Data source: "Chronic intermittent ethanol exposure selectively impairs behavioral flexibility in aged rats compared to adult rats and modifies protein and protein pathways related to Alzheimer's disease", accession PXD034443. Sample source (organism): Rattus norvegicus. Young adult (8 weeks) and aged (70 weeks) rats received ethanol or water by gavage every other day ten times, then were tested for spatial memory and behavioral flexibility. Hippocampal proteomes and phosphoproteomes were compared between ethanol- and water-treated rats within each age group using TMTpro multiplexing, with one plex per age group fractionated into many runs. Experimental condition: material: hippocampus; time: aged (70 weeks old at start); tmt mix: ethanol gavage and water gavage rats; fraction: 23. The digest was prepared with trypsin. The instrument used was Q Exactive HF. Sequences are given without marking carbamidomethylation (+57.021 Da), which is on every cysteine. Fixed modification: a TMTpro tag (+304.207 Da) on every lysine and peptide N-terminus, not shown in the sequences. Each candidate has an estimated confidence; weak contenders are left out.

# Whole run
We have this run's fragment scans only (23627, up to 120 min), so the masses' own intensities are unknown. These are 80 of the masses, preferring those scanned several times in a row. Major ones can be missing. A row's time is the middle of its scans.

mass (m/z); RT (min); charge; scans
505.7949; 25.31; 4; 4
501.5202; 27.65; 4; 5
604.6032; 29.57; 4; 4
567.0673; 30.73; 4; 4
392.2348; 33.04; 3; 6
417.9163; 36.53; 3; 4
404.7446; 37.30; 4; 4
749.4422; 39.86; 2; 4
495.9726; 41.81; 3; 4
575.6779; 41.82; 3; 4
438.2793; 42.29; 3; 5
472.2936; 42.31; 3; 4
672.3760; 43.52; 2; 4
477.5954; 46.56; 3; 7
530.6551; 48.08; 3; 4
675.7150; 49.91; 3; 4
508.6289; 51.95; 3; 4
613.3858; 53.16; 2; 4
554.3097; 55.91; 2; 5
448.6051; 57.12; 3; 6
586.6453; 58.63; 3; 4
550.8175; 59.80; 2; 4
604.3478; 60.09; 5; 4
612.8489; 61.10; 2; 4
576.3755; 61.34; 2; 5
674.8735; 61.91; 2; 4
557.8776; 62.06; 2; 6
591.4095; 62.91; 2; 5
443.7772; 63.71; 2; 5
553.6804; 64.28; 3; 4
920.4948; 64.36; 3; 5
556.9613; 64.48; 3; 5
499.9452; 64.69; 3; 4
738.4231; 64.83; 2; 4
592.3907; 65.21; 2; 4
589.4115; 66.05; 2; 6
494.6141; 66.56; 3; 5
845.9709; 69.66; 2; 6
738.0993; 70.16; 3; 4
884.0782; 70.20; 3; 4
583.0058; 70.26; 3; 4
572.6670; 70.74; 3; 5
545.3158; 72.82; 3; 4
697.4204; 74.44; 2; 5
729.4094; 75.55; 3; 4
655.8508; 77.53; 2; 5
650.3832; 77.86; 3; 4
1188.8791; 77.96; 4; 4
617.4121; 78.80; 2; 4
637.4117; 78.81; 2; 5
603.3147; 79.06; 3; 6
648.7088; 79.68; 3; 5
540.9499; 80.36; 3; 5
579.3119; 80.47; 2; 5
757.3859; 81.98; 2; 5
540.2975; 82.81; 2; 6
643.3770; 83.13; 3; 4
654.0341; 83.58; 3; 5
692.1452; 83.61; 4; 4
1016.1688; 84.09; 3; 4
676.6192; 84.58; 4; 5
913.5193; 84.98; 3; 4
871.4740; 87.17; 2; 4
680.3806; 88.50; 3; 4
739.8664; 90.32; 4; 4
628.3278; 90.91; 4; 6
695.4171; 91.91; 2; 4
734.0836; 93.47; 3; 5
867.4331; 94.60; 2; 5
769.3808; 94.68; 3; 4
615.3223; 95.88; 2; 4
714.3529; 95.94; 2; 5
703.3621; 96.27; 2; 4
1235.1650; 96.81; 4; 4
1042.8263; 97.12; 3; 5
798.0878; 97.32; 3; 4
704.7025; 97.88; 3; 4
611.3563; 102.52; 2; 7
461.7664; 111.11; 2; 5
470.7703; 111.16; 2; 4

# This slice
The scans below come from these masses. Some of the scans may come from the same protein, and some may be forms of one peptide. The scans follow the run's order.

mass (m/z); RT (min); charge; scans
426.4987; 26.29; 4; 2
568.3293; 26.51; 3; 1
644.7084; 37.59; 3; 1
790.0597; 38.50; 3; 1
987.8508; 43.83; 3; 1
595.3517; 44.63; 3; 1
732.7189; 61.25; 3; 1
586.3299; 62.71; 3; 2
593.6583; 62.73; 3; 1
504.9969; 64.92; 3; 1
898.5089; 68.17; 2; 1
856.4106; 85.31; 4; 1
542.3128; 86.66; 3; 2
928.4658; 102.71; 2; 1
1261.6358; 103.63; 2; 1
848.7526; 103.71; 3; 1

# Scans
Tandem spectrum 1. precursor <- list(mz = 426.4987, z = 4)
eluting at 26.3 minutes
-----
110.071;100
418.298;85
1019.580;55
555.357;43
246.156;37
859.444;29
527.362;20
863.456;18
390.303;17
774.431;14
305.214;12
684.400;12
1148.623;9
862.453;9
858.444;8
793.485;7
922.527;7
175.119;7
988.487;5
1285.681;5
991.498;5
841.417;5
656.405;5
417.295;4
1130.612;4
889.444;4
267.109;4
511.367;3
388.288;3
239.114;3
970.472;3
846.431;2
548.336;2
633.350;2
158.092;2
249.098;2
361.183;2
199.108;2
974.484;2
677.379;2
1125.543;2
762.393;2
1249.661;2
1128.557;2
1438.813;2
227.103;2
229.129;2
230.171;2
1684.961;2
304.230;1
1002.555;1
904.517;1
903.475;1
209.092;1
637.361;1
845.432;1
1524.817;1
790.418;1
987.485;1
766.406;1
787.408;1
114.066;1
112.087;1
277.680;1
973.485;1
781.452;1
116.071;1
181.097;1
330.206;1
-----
Suggested sequence: LHEPEKN[+0.9840]AR
Match probability: 99%
Interpreted peaks:
110.071 imm. H
418.298 b1+
1019.580 y6+
555.357 b2+
246.156 y2+
527.362 a2+
390.303 a1+
774.431 internal PEKN[+0.9840]
305.214 whole tag
684.400 b3+
1148.623 y7+
793.485 y4+
922.527 y5+
175.119 y1+
1285.681 y8+
656.405 a3+
1130.612 y7-H2O+
267.109 internal HE
239.114 internal HE-CO
548.336 internal KN[+0.9840]
158.092 y1-NH3+
249.098 internal HE-H2O
361.183 y3+
199.108 internal EP-CO
677.379 internal EKN[+0.9840]
227.103 internal EP
229.129 y2-NH3+
1002.555 y6-NH3+
904.517 y5-H2O+
209.092 internal EP-H2O
112.087 imm. R-NH3
781.452 b4+
181.097 y3++

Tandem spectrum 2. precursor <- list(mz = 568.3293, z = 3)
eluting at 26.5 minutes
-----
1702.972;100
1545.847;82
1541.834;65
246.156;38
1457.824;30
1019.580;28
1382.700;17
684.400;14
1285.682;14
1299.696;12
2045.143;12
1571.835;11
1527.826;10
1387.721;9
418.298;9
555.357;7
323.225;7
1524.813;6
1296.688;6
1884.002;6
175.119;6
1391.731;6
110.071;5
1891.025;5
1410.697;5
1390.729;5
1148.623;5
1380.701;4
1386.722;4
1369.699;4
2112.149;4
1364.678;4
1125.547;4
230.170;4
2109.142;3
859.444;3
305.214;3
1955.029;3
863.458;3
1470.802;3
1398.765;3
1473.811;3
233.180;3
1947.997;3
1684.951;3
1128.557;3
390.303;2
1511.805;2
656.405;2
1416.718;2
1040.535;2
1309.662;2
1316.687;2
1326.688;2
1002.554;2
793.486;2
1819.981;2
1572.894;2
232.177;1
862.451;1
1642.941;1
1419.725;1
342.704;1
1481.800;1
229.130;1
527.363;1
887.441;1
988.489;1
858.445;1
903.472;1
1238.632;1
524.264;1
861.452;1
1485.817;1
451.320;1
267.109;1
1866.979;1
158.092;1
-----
Same neutral mass as scan 1, at another charge and at about the same time. The peaks in common include scan 1's b2+, b3+, y1+, y2+, y4+, y6+, y7+ and y8+.
Suggested sequence: LHEPEKN[+0.9840]AR
Match probability: 99%
Interpreted peaks:
1702.972 p+
246.156 y2+
1457.824 b7+
1019.580 y6+
684.400 b3+
1285.682 y8+
418.298 b1+
555.357 b2+
175.119 y1+
110.071 imm. H
1148.623 y7+
305.214 whole tag
390.303 a1+
656.405 a3+
1002.554 y6-NH3+
793.486 y4+
342.704 b3++
229.130 y2-NH3+
527.363 a2+
158.092 y1-NH3+

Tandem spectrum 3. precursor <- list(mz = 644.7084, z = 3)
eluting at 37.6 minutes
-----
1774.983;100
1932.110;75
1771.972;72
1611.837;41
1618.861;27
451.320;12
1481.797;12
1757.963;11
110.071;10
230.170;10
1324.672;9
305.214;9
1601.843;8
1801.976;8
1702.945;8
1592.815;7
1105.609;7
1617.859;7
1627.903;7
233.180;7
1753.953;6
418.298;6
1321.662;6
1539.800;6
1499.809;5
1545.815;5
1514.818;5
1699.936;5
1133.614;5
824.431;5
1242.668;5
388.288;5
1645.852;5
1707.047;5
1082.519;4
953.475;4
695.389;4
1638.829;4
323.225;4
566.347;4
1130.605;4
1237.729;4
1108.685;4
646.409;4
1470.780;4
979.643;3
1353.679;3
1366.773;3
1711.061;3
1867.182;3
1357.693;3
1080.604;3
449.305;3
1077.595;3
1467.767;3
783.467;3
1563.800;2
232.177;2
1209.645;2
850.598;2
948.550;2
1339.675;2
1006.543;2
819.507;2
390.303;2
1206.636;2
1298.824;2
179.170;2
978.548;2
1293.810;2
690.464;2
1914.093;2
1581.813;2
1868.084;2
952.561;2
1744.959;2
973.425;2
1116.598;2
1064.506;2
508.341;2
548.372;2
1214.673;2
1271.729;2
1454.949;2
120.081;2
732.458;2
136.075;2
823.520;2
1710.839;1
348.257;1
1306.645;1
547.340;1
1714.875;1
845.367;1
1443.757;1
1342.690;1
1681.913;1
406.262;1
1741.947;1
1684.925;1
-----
Suggested sequence: LKEEEEDK
Match probability: 90%
Interpreted peaks:
1932.110 p+
451.320 y1+
1481.797 b7+
305.214 whole tag
418.298 b1+
1514.818 y7+
824.431 y4+
1082.519 y6+
953.475 y5+
695.389 y3+
566.347 y2+
1237.729 b5+
1108.685 b4+
979.643 b3+
1366.773 b6+
850.598 b2+
390.303 a1+
1064.506 y6-H2O+

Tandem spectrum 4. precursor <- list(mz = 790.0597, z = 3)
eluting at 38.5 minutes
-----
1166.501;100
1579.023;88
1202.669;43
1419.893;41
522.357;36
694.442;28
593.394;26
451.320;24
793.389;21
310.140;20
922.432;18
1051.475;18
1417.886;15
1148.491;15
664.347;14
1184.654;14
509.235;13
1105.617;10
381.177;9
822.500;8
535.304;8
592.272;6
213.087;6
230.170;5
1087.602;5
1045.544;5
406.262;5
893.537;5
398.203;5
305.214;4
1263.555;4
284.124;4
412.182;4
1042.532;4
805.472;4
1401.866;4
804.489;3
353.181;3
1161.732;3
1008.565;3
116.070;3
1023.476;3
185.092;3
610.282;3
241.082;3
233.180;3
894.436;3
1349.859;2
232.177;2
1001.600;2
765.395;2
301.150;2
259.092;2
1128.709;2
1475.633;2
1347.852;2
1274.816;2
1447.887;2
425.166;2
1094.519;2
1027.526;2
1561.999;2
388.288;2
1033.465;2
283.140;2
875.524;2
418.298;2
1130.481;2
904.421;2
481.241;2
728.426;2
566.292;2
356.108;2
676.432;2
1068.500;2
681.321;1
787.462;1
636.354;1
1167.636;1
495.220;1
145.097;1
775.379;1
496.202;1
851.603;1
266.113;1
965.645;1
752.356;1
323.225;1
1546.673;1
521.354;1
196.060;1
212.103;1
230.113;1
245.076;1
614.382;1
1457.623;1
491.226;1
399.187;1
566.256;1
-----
Suggested sequence: TEEEEEDPPDAQTAAK
Match probability: 99%
Interpreted peaks:
1166.501 b7+
1202.669 y9+
522.357 y2+
694.442 y4+
593.394 y3+
451.320 y1+
793.389 b4+
310.140 internal DPP
922.432 b5+
1051.475 b6+
1148.491 b7-H2O+
664.347 b3+
1184.654 y9-H2O+
509.235 internal PPDAQ
1105.617 y8+
381.177 internal PPDA
822.500 y5+
535.304 b2+
213.087 internal DP
1087.602 y8-H2O+
406.262 b1+
893.537 y6+
305.214 whole tag
1263.555 b8+
284.124 internal PDA
412.182 internal PDAQ
805.472 y5-NH3+
804.489 y5-H2O+
1008.565 y7+
1023.476 a6+
185.092 internal DP-CO
610.282 internal PPDAQT
241.082 internal EE-H2O
894.436 a5+
765.395 a4+
301.150 internal AQT
259.092 internal EE
1475.633 b10+
425.166 internal DPPD
1033.465 b6-H2O+
283.140 internal AQT-H2O
875.524 y6-H2O+
904.421 b5-H2O+
676.432 y4-H2O+
636.354 a3+
775.379 b4-H2O+
1546.673 b11+
212.103 internal QT-H2O
230.113 internal QT
245.076 internal ED
1457.623 b10-H2O+

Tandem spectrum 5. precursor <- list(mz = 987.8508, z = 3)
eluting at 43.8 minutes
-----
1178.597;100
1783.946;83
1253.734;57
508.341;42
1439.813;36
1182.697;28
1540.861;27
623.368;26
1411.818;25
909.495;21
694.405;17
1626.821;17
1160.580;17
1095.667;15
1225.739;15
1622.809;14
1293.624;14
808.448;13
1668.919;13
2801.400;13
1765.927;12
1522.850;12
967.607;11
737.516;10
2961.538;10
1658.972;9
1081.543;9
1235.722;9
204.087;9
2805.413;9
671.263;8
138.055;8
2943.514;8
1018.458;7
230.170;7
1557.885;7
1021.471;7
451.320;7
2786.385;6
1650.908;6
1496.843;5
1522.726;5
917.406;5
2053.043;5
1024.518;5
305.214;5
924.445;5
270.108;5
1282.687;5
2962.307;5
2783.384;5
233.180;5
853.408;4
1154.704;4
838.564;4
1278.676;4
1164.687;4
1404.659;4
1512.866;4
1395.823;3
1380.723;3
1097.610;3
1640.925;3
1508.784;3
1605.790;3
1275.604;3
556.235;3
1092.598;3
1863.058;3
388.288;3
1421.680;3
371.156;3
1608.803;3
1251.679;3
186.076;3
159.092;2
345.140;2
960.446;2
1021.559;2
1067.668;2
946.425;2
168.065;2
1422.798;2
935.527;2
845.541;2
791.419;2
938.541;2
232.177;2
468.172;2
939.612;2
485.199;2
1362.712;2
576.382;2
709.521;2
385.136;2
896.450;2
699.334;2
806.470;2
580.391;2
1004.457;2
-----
Suggested sequence: KTEQSAWTQDPGDTNAN[+0.9840]GK
Match probability: 99%
Interpreted peaks:
1178.597 y9+
1783.946 b10+
1253.734 b6+
508.341 y2+
1439.813 b7+
1182.697 b5+
1540.861 b8+
623.368 y3+
1411.818 a7+
909.495 y6+
694.405 y4+
1160.580 y9-H2O+
1095.667 b4+
1225.739 a6+
1293.624 y10+
808.448 y5+
1668.919 b9+
1765.927 b10-H2O+
1522.850 b8-H2O+
967.607 b3+
737.516 b1+
2961.538 p+
1081.543 y8+
1235.722 b6-H2O+
451.320 y1+
1650.908 b9-H2O+
1522.726 y12+
2053.043 b13+
1024.518 y7+
305.214 whole tag
270.108 internal DPG
1154.704 a5+
838.564 b2+
1164.687 b5-H2O+
1404.659 y11-NH3+
1512.866 a8+
1640.925 a9+
1275.604 y10-H2O+
556.235 internal PGDTNA
1421.680 y11+
371.156 internal PGDT
159.092 imm. W
345.140 internal EQS
1067.668 a4+
1422.798 b7-NH3+
791.419 y5-NH3+
939.612 a3+
485.199 internal PGDTN
709.521 a1+
385.136 internal DPGD

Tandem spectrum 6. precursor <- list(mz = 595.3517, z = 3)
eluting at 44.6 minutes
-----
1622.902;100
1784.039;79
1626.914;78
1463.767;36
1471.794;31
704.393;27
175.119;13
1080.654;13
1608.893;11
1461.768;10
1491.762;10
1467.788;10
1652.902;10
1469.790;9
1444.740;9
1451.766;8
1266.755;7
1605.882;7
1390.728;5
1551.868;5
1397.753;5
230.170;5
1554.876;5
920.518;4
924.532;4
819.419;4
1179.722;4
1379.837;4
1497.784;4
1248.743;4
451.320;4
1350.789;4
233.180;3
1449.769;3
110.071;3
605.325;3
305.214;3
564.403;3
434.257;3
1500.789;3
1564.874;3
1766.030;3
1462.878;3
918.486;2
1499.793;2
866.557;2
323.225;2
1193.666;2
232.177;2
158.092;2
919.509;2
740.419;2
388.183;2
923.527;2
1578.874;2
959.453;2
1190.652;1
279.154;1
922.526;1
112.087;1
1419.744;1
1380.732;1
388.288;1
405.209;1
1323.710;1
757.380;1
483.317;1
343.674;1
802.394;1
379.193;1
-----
Suggested sequence: EKVDVSLTER
Match probability: 99%
Interpreted peaks:
1784.039 p+
704.393 y6+
175.119 y1+
1080.654 b4+
1266.755 b6+
819.419 y7+
1179.722 b5+
1379.837 b7+
1248.743 b6-H2O+
1350.789 y9+
605.325 y5+
305.214 whole tag
434.257 b1+
1462.878 b8-H2O+
918.486 y8+
866.557 b2+
158.092 y1-NH3+
388.183 y3-NH3+
112.087 imm. R-NH3
405.209 y3+
483.317 b3++
802.394 y7-NH3+

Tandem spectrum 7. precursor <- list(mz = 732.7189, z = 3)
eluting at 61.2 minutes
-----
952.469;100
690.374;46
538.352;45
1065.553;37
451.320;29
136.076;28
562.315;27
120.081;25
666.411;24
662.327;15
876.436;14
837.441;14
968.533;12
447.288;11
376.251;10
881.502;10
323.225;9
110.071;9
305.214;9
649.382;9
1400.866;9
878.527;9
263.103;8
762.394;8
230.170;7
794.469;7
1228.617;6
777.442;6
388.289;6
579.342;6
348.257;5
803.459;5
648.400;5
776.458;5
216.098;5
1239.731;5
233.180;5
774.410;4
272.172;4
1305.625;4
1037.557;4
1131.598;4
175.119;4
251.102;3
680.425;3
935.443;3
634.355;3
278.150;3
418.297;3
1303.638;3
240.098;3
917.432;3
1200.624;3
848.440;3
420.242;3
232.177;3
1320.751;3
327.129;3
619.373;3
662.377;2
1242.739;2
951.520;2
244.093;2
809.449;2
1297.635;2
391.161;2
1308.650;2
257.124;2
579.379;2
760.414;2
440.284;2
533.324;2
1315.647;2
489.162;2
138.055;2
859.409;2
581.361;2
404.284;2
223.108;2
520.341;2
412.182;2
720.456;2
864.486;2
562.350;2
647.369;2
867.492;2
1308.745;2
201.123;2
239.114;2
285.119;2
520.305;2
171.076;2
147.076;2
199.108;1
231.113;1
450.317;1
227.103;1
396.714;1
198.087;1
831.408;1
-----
Suggested sequence: AADQFDLYSSQQSK
Match probability: 99%
Interpreted peaks:
952.469 b6+
690.374 b4+
538.352 y2+
1065.553 b7+
451.320 y1+
136.076 imm. Y
562.315 b3+
120.081 imm. F
666.411 y3+
837.441 b5+
968.533 y6+
447.288 b2+
376.251 b1+
881.502 y5+
305.214 whole tag
649.382 y3-NH3+
263.103 internal FD
794.469 y4+
1228.617 b8+
777.442 y4-NH3+
348.257 a1+
648.400 y3-H2O+
776.458 y4-H2O+
216.098 internal SQ
1037.557 a7+
1131.598 y7+
251.102 internal YS
935.443 b6-NH3+
1200.624 a8+
662.377 a4+
244.093 internal DQ
809.449 a5+
1297.635 b9-H2O+
391.161 internal DQF
257.124 internal QQ
1315.647 b9+
223.108 internal YS-CO
520.341 y2-H2O+
198.087 internal SQ-H2O

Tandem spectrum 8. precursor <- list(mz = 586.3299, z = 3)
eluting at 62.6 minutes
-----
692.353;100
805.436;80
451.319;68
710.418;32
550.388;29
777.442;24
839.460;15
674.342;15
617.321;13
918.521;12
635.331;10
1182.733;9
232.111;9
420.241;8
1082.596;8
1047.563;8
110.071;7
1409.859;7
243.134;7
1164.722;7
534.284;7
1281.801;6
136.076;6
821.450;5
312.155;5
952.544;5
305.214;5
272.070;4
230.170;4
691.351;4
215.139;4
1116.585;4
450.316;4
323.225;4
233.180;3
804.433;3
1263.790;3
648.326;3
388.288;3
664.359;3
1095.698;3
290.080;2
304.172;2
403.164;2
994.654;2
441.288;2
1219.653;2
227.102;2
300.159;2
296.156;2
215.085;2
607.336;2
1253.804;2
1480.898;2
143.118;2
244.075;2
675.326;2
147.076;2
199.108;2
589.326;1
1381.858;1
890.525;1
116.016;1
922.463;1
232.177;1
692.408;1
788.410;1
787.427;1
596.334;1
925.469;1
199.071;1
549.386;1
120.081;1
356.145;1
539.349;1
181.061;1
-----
Suggested sequence: DNTGILECVK
Match probability: 99%
Interpreted peaks:
692.353 b4+
805.436 b5+
451.319 y1+
710.418 y3+
550.388 y2+
777.442 a5+
839.460 y4+
674.342 b4-H2O+
617.321 b3-H2O+
918.521 b6+
635.331 b3+
420.241 b1+
1047.563 b7+
243.134 internal LE
534.284 b2+
821.450 y4-H2O+
952.544 y5+
305.214 whole tag
272.070 internal EC-H2O
215.139 internal LE-CO
664.359 a4+
290.080 internal EC
403.164 internal LEC
607.336 a3+
675.326 b4-NH3+
890.525 a6+
692.408 y3-H2O+
788.410 b5-NH3+
787.427 b5-H2O+

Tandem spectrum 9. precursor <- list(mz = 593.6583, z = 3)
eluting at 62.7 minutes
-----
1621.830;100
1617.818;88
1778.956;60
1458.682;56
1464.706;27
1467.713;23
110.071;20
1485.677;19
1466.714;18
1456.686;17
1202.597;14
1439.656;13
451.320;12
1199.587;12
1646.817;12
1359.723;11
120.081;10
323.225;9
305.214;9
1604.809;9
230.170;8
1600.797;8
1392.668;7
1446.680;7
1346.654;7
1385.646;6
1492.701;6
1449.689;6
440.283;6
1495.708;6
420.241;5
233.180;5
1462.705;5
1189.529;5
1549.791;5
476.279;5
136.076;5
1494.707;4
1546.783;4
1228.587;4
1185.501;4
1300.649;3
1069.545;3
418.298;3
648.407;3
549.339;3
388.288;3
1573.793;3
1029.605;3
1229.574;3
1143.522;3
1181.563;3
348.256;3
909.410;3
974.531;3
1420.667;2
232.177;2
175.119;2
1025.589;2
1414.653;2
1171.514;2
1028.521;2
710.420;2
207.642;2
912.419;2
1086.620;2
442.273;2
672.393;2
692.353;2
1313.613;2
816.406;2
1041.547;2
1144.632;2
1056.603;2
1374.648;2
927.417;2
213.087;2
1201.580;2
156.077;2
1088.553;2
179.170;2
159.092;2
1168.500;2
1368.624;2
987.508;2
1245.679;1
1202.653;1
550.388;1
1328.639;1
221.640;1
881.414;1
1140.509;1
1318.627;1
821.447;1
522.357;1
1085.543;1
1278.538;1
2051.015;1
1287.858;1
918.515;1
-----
Suggested sequence: DNTGILECVK plus a sodium ion in place of a proton (+21.982 Da), site not determined
Match probability: 40%
Interpreted peaks:
1778.956 p+
451.320 y1+
1359.723 y9+
305.214 whole tag
420.241 b1+
1300.649 a9+
1069.545 b7+
1229.574 b8+
974.531 y5+
710.420 y3+
692.353 b4+
1041.547 a7+
1144.632 y7+
1201.580 a8+
1245.679 y8+
550.388 y2+
1328.639 b9+
918.515 b6+

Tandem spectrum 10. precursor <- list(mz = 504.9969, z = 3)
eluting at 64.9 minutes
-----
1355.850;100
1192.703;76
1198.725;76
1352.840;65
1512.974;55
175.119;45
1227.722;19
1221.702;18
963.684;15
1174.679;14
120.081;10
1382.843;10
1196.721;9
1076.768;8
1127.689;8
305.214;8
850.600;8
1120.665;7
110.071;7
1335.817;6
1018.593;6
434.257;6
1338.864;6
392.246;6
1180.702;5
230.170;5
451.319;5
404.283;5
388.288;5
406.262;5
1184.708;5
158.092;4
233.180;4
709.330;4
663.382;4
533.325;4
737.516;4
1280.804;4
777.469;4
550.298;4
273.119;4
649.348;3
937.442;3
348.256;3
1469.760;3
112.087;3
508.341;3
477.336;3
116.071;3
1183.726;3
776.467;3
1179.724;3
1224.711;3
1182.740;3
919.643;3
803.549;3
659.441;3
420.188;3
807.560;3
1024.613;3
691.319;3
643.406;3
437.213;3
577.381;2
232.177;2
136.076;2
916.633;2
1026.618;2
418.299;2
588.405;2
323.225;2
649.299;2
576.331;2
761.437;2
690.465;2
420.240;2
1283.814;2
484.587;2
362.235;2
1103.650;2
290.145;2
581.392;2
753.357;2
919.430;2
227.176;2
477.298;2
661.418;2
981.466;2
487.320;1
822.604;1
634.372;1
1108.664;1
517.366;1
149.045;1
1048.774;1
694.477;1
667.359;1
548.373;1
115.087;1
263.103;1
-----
Suggested sequence: KLLLFDR
Match probability: 99%
Interpreted peaks:
1512.974 p+
175.119 y1+
963.684 b3+
120.081 imm. F
1076.768 b4+
305.214 whole tag
850.600 b2+
1338.864 b6+
158.092 y1-NH3+
663.382 y5+
737.516 b1+
550.298 y4+
273.119 y2-NH3+
112.087 imm. R-NH3
776.467 y6+
420.188 y3-NH3+
437.213 y3+
290.145 y2+
661.418 b6-NH3++
822.604 a2+
1048.774 a4+

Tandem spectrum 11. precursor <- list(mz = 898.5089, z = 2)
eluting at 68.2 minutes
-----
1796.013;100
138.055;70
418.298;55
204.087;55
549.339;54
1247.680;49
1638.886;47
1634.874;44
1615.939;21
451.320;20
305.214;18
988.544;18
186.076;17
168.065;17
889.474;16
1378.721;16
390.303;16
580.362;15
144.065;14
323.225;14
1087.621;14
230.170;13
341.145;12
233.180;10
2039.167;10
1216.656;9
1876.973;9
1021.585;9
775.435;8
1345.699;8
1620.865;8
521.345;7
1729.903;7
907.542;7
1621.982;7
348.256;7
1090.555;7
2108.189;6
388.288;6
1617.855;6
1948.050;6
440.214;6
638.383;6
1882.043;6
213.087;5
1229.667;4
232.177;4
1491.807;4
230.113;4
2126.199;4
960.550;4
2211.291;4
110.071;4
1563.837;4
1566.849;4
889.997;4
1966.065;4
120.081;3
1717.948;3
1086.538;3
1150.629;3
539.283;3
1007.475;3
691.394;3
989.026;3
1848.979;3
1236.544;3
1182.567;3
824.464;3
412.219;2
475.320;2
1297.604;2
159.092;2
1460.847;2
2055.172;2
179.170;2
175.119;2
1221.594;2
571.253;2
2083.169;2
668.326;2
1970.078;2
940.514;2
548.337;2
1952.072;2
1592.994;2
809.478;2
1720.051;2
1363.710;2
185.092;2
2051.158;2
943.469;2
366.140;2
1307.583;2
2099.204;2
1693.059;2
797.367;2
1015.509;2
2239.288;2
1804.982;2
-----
Suggested sequence: LMPENVVEEK
Match probability: 99%
Interpreted peaks:
1796.013 p+
418.298 b1+
549.339 b2+
1247.680 y8+
451.320 y1+
305.214 whole tag
988.544 b6+
889.474 b5+
1378.721 y9+
390.303 a1+
580.362 y2+
1087.621 b7+
341.145 internal PEN
1216.656 b8+
1021.585 y6+
775.435 b4+
1345.699 b9+
521.345 a2+
907.542 y5+
440.214 internal PENV
1229.667 y8-H2O+
960.550 a6+
889.997 p-NH3++
1150.629 y7+
539.283 internal PENVV
691.394 y3-H2O+
668.326 internal PENVVE

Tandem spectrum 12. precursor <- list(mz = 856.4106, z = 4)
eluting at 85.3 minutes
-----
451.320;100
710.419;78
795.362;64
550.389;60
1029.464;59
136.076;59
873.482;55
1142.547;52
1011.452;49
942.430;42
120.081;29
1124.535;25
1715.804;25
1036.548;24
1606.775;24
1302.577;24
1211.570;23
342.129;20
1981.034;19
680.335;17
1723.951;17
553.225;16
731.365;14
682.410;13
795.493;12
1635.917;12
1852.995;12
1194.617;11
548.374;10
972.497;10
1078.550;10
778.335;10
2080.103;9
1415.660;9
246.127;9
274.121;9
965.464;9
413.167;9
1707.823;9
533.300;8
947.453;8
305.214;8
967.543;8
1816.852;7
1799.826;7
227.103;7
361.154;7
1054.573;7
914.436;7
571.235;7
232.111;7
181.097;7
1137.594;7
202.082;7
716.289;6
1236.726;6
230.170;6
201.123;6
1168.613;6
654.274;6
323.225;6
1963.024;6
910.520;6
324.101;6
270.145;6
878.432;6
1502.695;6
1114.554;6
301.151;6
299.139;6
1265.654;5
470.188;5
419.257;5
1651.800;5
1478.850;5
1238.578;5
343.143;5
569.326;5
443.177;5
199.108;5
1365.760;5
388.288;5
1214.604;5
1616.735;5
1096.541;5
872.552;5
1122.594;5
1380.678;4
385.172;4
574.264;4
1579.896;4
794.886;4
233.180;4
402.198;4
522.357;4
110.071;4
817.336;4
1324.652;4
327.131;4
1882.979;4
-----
Suggested sequence: NNM[+15.9949]DFSICISNVTPEDAGTYYCVK
Match probability: 99%
Interpreted peaks:
451.320 y1+
710.419 y3+
795.362 b4+
550.389 y2+
1029.464 b6+
136.076 imm. Y
873.482 y4+
1142.547 b7+
1011.452 b6-H2O+
942.430 b5+
120.081 imm. F
1124.535 b7-H2O+
1715.804 b12+
1036.548 y5+
1606.775 y11+
1302.577 b8+
342.129 internal PED
680.335 b3+
731.365 b4-CH4SO+
1194.617 y7+
1078.550 b7-CH4SO+
778.335 b4-NH3+
1415.660 b9+
246.127 internal IC-CO
274.121 internal IC
965.464 b6-CH4SO+
413.167 internal PEDA
1707.823 y12+
533.300 b2+
305.214 whole tag
1816.852 b13+
1799.826 b13-NH3+
227.103 internal PE
361.154 internal SIC
914.436 a5+
571.235 internal PEDAGT
181.097 internal TP-H2O
1137.594 y6+
202.082 internal SN
201.123 internal SI
324.101 internal YC
878.432 b5-CH4SO+
1502.695 b10+
1114.554 a7+
301.151 internal SNV
299.139 internal YY-CO
1265.654 y8+
470.188 internal PEDAG
419.257 b1+
1651.800 b12-CH4SO+
1238.578 b8-CH4SO+
343.143 internal SIC-H2O
443.177 internal TPED
199.108 internal TP
1616.735 b11+
1380.678 y9+
794.886 y11-H2O++
402.198 internal SNVT
327.131 internal YY

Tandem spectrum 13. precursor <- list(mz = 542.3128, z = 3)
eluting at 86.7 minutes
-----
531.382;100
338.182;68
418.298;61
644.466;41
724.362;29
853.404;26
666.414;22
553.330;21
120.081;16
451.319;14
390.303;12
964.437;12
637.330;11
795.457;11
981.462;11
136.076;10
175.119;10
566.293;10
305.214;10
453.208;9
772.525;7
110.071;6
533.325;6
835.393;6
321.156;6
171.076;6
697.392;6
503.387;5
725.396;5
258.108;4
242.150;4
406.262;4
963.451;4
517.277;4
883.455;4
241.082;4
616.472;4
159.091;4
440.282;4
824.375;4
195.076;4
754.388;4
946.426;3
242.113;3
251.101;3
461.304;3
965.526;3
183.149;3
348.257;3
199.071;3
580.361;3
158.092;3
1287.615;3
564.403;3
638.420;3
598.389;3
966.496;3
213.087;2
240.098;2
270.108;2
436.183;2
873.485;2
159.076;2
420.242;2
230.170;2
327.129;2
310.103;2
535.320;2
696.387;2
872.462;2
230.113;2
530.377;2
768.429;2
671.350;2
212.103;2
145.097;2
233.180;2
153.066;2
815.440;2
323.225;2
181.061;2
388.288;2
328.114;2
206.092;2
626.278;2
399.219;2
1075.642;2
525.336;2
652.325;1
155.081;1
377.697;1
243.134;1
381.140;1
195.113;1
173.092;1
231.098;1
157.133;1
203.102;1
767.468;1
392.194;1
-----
Suggested sequence: IIIQESALDYR
Match probability: 99%
Interpreted peaks:
531.382 b2+
338.182 y2+
418.298 b1+
644.466 b3+
724.362 y6+
853.404 y7+
390.303 a1+
964.437 y8-NH3+
637.330 y5+
981.462 y8+
136.076 imm. Y
175.119 y1+
566.293 y4+
305.214 whole tag
453.208 y3+
772.525 b4+
835.393 y7-H2O+
321.156 y2-NH3+
503.387 a2+
258.108 internal QE
242.150 internal IQ
963.451 y8-H2O+
616.472 a3+
158.092 y1-NH3+
240.098 internal QE-H2O
436.183 y3-NH3+
159.076 internal SA
230.113 internal QE-CO

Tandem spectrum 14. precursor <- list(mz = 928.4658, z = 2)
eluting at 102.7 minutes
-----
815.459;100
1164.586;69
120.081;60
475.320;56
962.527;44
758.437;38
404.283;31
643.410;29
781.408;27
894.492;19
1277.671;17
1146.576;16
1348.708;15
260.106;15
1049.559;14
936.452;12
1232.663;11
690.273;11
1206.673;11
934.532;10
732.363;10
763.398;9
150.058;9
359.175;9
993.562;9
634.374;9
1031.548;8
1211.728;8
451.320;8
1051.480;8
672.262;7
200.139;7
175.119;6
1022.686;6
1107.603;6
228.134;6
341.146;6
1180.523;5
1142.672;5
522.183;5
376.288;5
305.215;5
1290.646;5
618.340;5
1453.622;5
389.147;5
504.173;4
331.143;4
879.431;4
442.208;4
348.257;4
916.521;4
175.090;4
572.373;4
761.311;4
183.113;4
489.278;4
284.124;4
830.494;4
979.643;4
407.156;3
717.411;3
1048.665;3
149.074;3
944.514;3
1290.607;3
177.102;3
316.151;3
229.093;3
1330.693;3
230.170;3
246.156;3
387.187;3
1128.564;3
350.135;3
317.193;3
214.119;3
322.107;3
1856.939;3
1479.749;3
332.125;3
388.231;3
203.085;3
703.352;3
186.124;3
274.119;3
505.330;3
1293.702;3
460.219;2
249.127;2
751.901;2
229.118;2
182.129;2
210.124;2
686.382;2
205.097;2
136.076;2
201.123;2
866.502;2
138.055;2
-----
Suggested sequence: VAPADGFSDLAMQVM
Match probability: 99%
Interpreted peaks:
815.459 b6+
1164.586 b9+
120.081 imm. F
475.320 b2+
962.527 b7+
758.437 b5+
404.283 b1+
643.410 b4+
1277.671 b10+
1146.576 b9-H2O+
1348.708 b11+
260.106 internal MQ
1049.559 b8+
934.532 a7+
150.058 y1+
359.175 y3-H2O+
1031.548 b8-H2O+
200.139 internal QV-CO
228.134 internal QV
341.146 internal PADG
376.288 a1+
305.215 whole tag
331.143 internal AMQ
175.090 internal AM-CO
572.373 b3+
284.124 internal PAD
407.156 internal DGFS
944.514 b7-H2O+
177.102 internal GF-CO
316.151 internal SDL
1330.693 b11-H2O+
387.187 internal SDLA
350.135 internal FSD
1479.749 b12+
332.125 internal FSD-H2O
203.085 internal AM
249.127 y2+
229.118 internal DL
205.097 internal GF
201.123 internal DL-CO

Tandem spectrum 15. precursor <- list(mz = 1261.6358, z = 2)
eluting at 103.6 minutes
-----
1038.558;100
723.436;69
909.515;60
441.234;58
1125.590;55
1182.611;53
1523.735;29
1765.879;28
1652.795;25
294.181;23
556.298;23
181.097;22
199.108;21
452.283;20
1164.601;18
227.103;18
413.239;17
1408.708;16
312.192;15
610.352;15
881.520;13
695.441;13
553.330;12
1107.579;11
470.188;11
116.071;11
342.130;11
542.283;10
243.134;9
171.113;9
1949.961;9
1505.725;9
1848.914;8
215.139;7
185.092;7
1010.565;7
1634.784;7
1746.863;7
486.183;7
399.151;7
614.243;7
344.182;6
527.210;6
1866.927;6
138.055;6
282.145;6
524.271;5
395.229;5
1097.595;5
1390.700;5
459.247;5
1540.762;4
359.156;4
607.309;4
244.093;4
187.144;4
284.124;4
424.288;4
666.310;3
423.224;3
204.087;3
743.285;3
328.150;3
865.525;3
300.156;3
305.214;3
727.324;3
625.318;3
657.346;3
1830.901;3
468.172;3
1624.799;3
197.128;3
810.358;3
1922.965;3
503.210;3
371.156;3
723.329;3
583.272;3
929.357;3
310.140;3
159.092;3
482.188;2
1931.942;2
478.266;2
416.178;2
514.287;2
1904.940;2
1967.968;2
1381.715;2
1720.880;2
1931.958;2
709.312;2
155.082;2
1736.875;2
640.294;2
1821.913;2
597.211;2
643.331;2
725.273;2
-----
Suggested sequence: FTGLWESGPEDQLTTPTLEP
Match probability: 99%
Interpreted peaks:
1038.558 b6+
723.436 b4+
909.515 b5+
441.234 y4-H2O+
1125.590 b7+
1182.611 b8+
1523.735 b11+
294.181 internal PTL-H2O
556.298 y5+
181.097 internal TP-H2O
199.108 internal TP
452.283 b1+
1164.601 b8-H2O+
227.103 y2-H2O+
413.239 internal LTTP
1408.708 b10+
312.192 internal PTL
610.352 b3+
881.520 a5+
695.441 a4+
553.330 b2+
1107.579 b7-H2O+
470.188 internal PEDQ
116.071 y1+
342.130 internal PED
243.134 internal LE
171.113 internal GL
1949.961 b15-NH3+
1505.725 b11-H2O+
215.139 internal LT
1010.565 a6+
1746.863 b13-H2O+
399.151 internal GPED
344.182 internal TLE
282.145 internal TTP-H2O
1097.595 a7+
1390.700 b10-H2O+
459.247 y4+
244.093 internal DQ
187.144 internal LT-CO
284.124 internal GPE
424.288 a1+
300.156 internal TTP
305.214 whole tag
657.346 y6+
197.128 internal LT-H2O
371.156 internal ESGP
583.272 internal PEDQL
159.092 imm. W
155.082 internal GP

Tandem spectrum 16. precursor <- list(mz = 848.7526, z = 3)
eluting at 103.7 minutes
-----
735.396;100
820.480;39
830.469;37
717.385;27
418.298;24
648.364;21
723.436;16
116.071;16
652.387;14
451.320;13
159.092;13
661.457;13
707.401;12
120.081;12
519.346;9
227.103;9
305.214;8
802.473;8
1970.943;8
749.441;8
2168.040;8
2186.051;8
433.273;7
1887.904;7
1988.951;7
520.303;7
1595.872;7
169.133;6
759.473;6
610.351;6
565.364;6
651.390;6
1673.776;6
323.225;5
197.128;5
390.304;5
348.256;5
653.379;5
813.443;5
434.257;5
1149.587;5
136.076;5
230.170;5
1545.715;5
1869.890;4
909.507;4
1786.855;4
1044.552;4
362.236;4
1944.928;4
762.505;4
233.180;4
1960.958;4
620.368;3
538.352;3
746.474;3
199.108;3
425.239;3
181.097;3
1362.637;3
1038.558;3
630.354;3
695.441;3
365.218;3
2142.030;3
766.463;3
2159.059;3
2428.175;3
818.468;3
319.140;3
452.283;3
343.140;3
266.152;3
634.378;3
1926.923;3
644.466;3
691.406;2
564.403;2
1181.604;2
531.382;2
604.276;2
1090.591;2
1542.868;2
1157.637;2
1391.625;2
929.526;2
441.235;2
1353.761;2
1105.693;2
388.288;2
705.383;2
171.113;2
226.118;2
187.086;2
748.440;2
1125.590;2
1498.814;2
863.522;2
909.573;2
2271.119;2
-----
Against scan 15, the neutral mass is about 21.98 Da heavier. The peaks in common include that scan's b1+, b3+, b4+, b5+, b6+, b7+ and y1+. Shifted by that mass: that scan's b11+ to 1545.715.
Suggested sequence: FTGLWESGPEDQLTTPTLEP and a sodium ion in place of a proton (+21.982 Da), position not fixed by the fragments
Match probability: 90%
Interpreted peaks:
723.436 b4+
116.071 y1+
159.092 imm. W
120.081 imm. F
227.103 y2-H2O+
305.214 whole tag
1970.943 b15-H2O+
1887.904 b14+
1988.951 b15+
610.351 b3+
1673.776 b12+
1545.715 b11+
1869.890 b14-H2O+
909.507 b5+
1786.855 b13+
1960.958 a15+
1362.637 y12+
1038.558 b6+
695.441 a4+
452.283 b1+
441.235 y4-H2O+
1125.590 b7+

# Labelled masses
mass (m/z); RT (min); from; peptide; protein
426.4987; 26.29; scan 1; LHEPEKN[+0.9840]AR; Sirpa
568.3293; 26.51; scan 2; LHEPEKN[+0.9840]AR; Sirpa
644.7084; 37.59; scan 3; LKEEEEDK; Calr
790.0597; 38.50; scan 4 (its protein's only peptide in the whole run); TEEEEEDPPDAQTAAK; Rgs10 (rests on one peptide)
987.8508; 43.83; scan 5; KTEQSAWTQDPGDTNAN[+0.9840]GK; Mtdh
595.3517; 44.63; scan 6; EKVDVSLTER; Vps53
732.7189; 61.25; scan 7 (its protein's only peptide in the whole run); AADQFDLYSSQQSK; C17h5orf24 (rests on one peptide)
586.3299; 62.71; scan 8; DNTGILECVK; Slc25a46
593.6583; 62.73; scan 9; DNTGILECVK plus a sodium ion in place of a proton (+21.982 Da), site not determined (only a guess); Slc25a46, if the peptide is right
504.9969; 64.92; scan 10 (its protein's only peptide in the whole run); KLLLFDR; Htatsf1 (rests on one peptide)
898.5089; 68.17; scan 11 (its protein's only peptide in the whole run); LMPENVVEEK; Nrbp2 (rests on one peptide)
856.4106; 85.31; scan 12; NNM[+15.9949]DFSICISNVTPEDAGTYYCVK; Sirpa
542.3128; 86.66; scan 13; IIIQESALDYR; Glg1
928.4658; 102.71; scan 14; VAPADGFSDLAMQVM; Glg1
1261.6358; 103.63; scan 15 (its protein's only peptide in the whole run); FTGLWESGPEDQLTTPTLEP; Apoc3 (rests on one peptide)
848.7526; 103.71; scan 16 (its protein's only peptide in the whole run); FTGLWESGPEDQLTTPTLEP, carrying a sodium ion in place of a proton (+21.982 Da) at an undetermined site; Apoc3 (rests on one peptide)

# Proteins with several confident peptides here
- Scans 1, 2 and 12: 2 peptides of Tyrosine-protein phosphatase non-receptor type substrate 1 (Sirpa, Q499T3). These scans cover residues 101-124 and 412-420 of its 513 residues.
- Scans 13 and 14: 2 peptides of Golgi apparatus protein 1 (Glg1, G3V8G5). These scans cover residues 982-992 and 1139-1153 of its 1193 residues.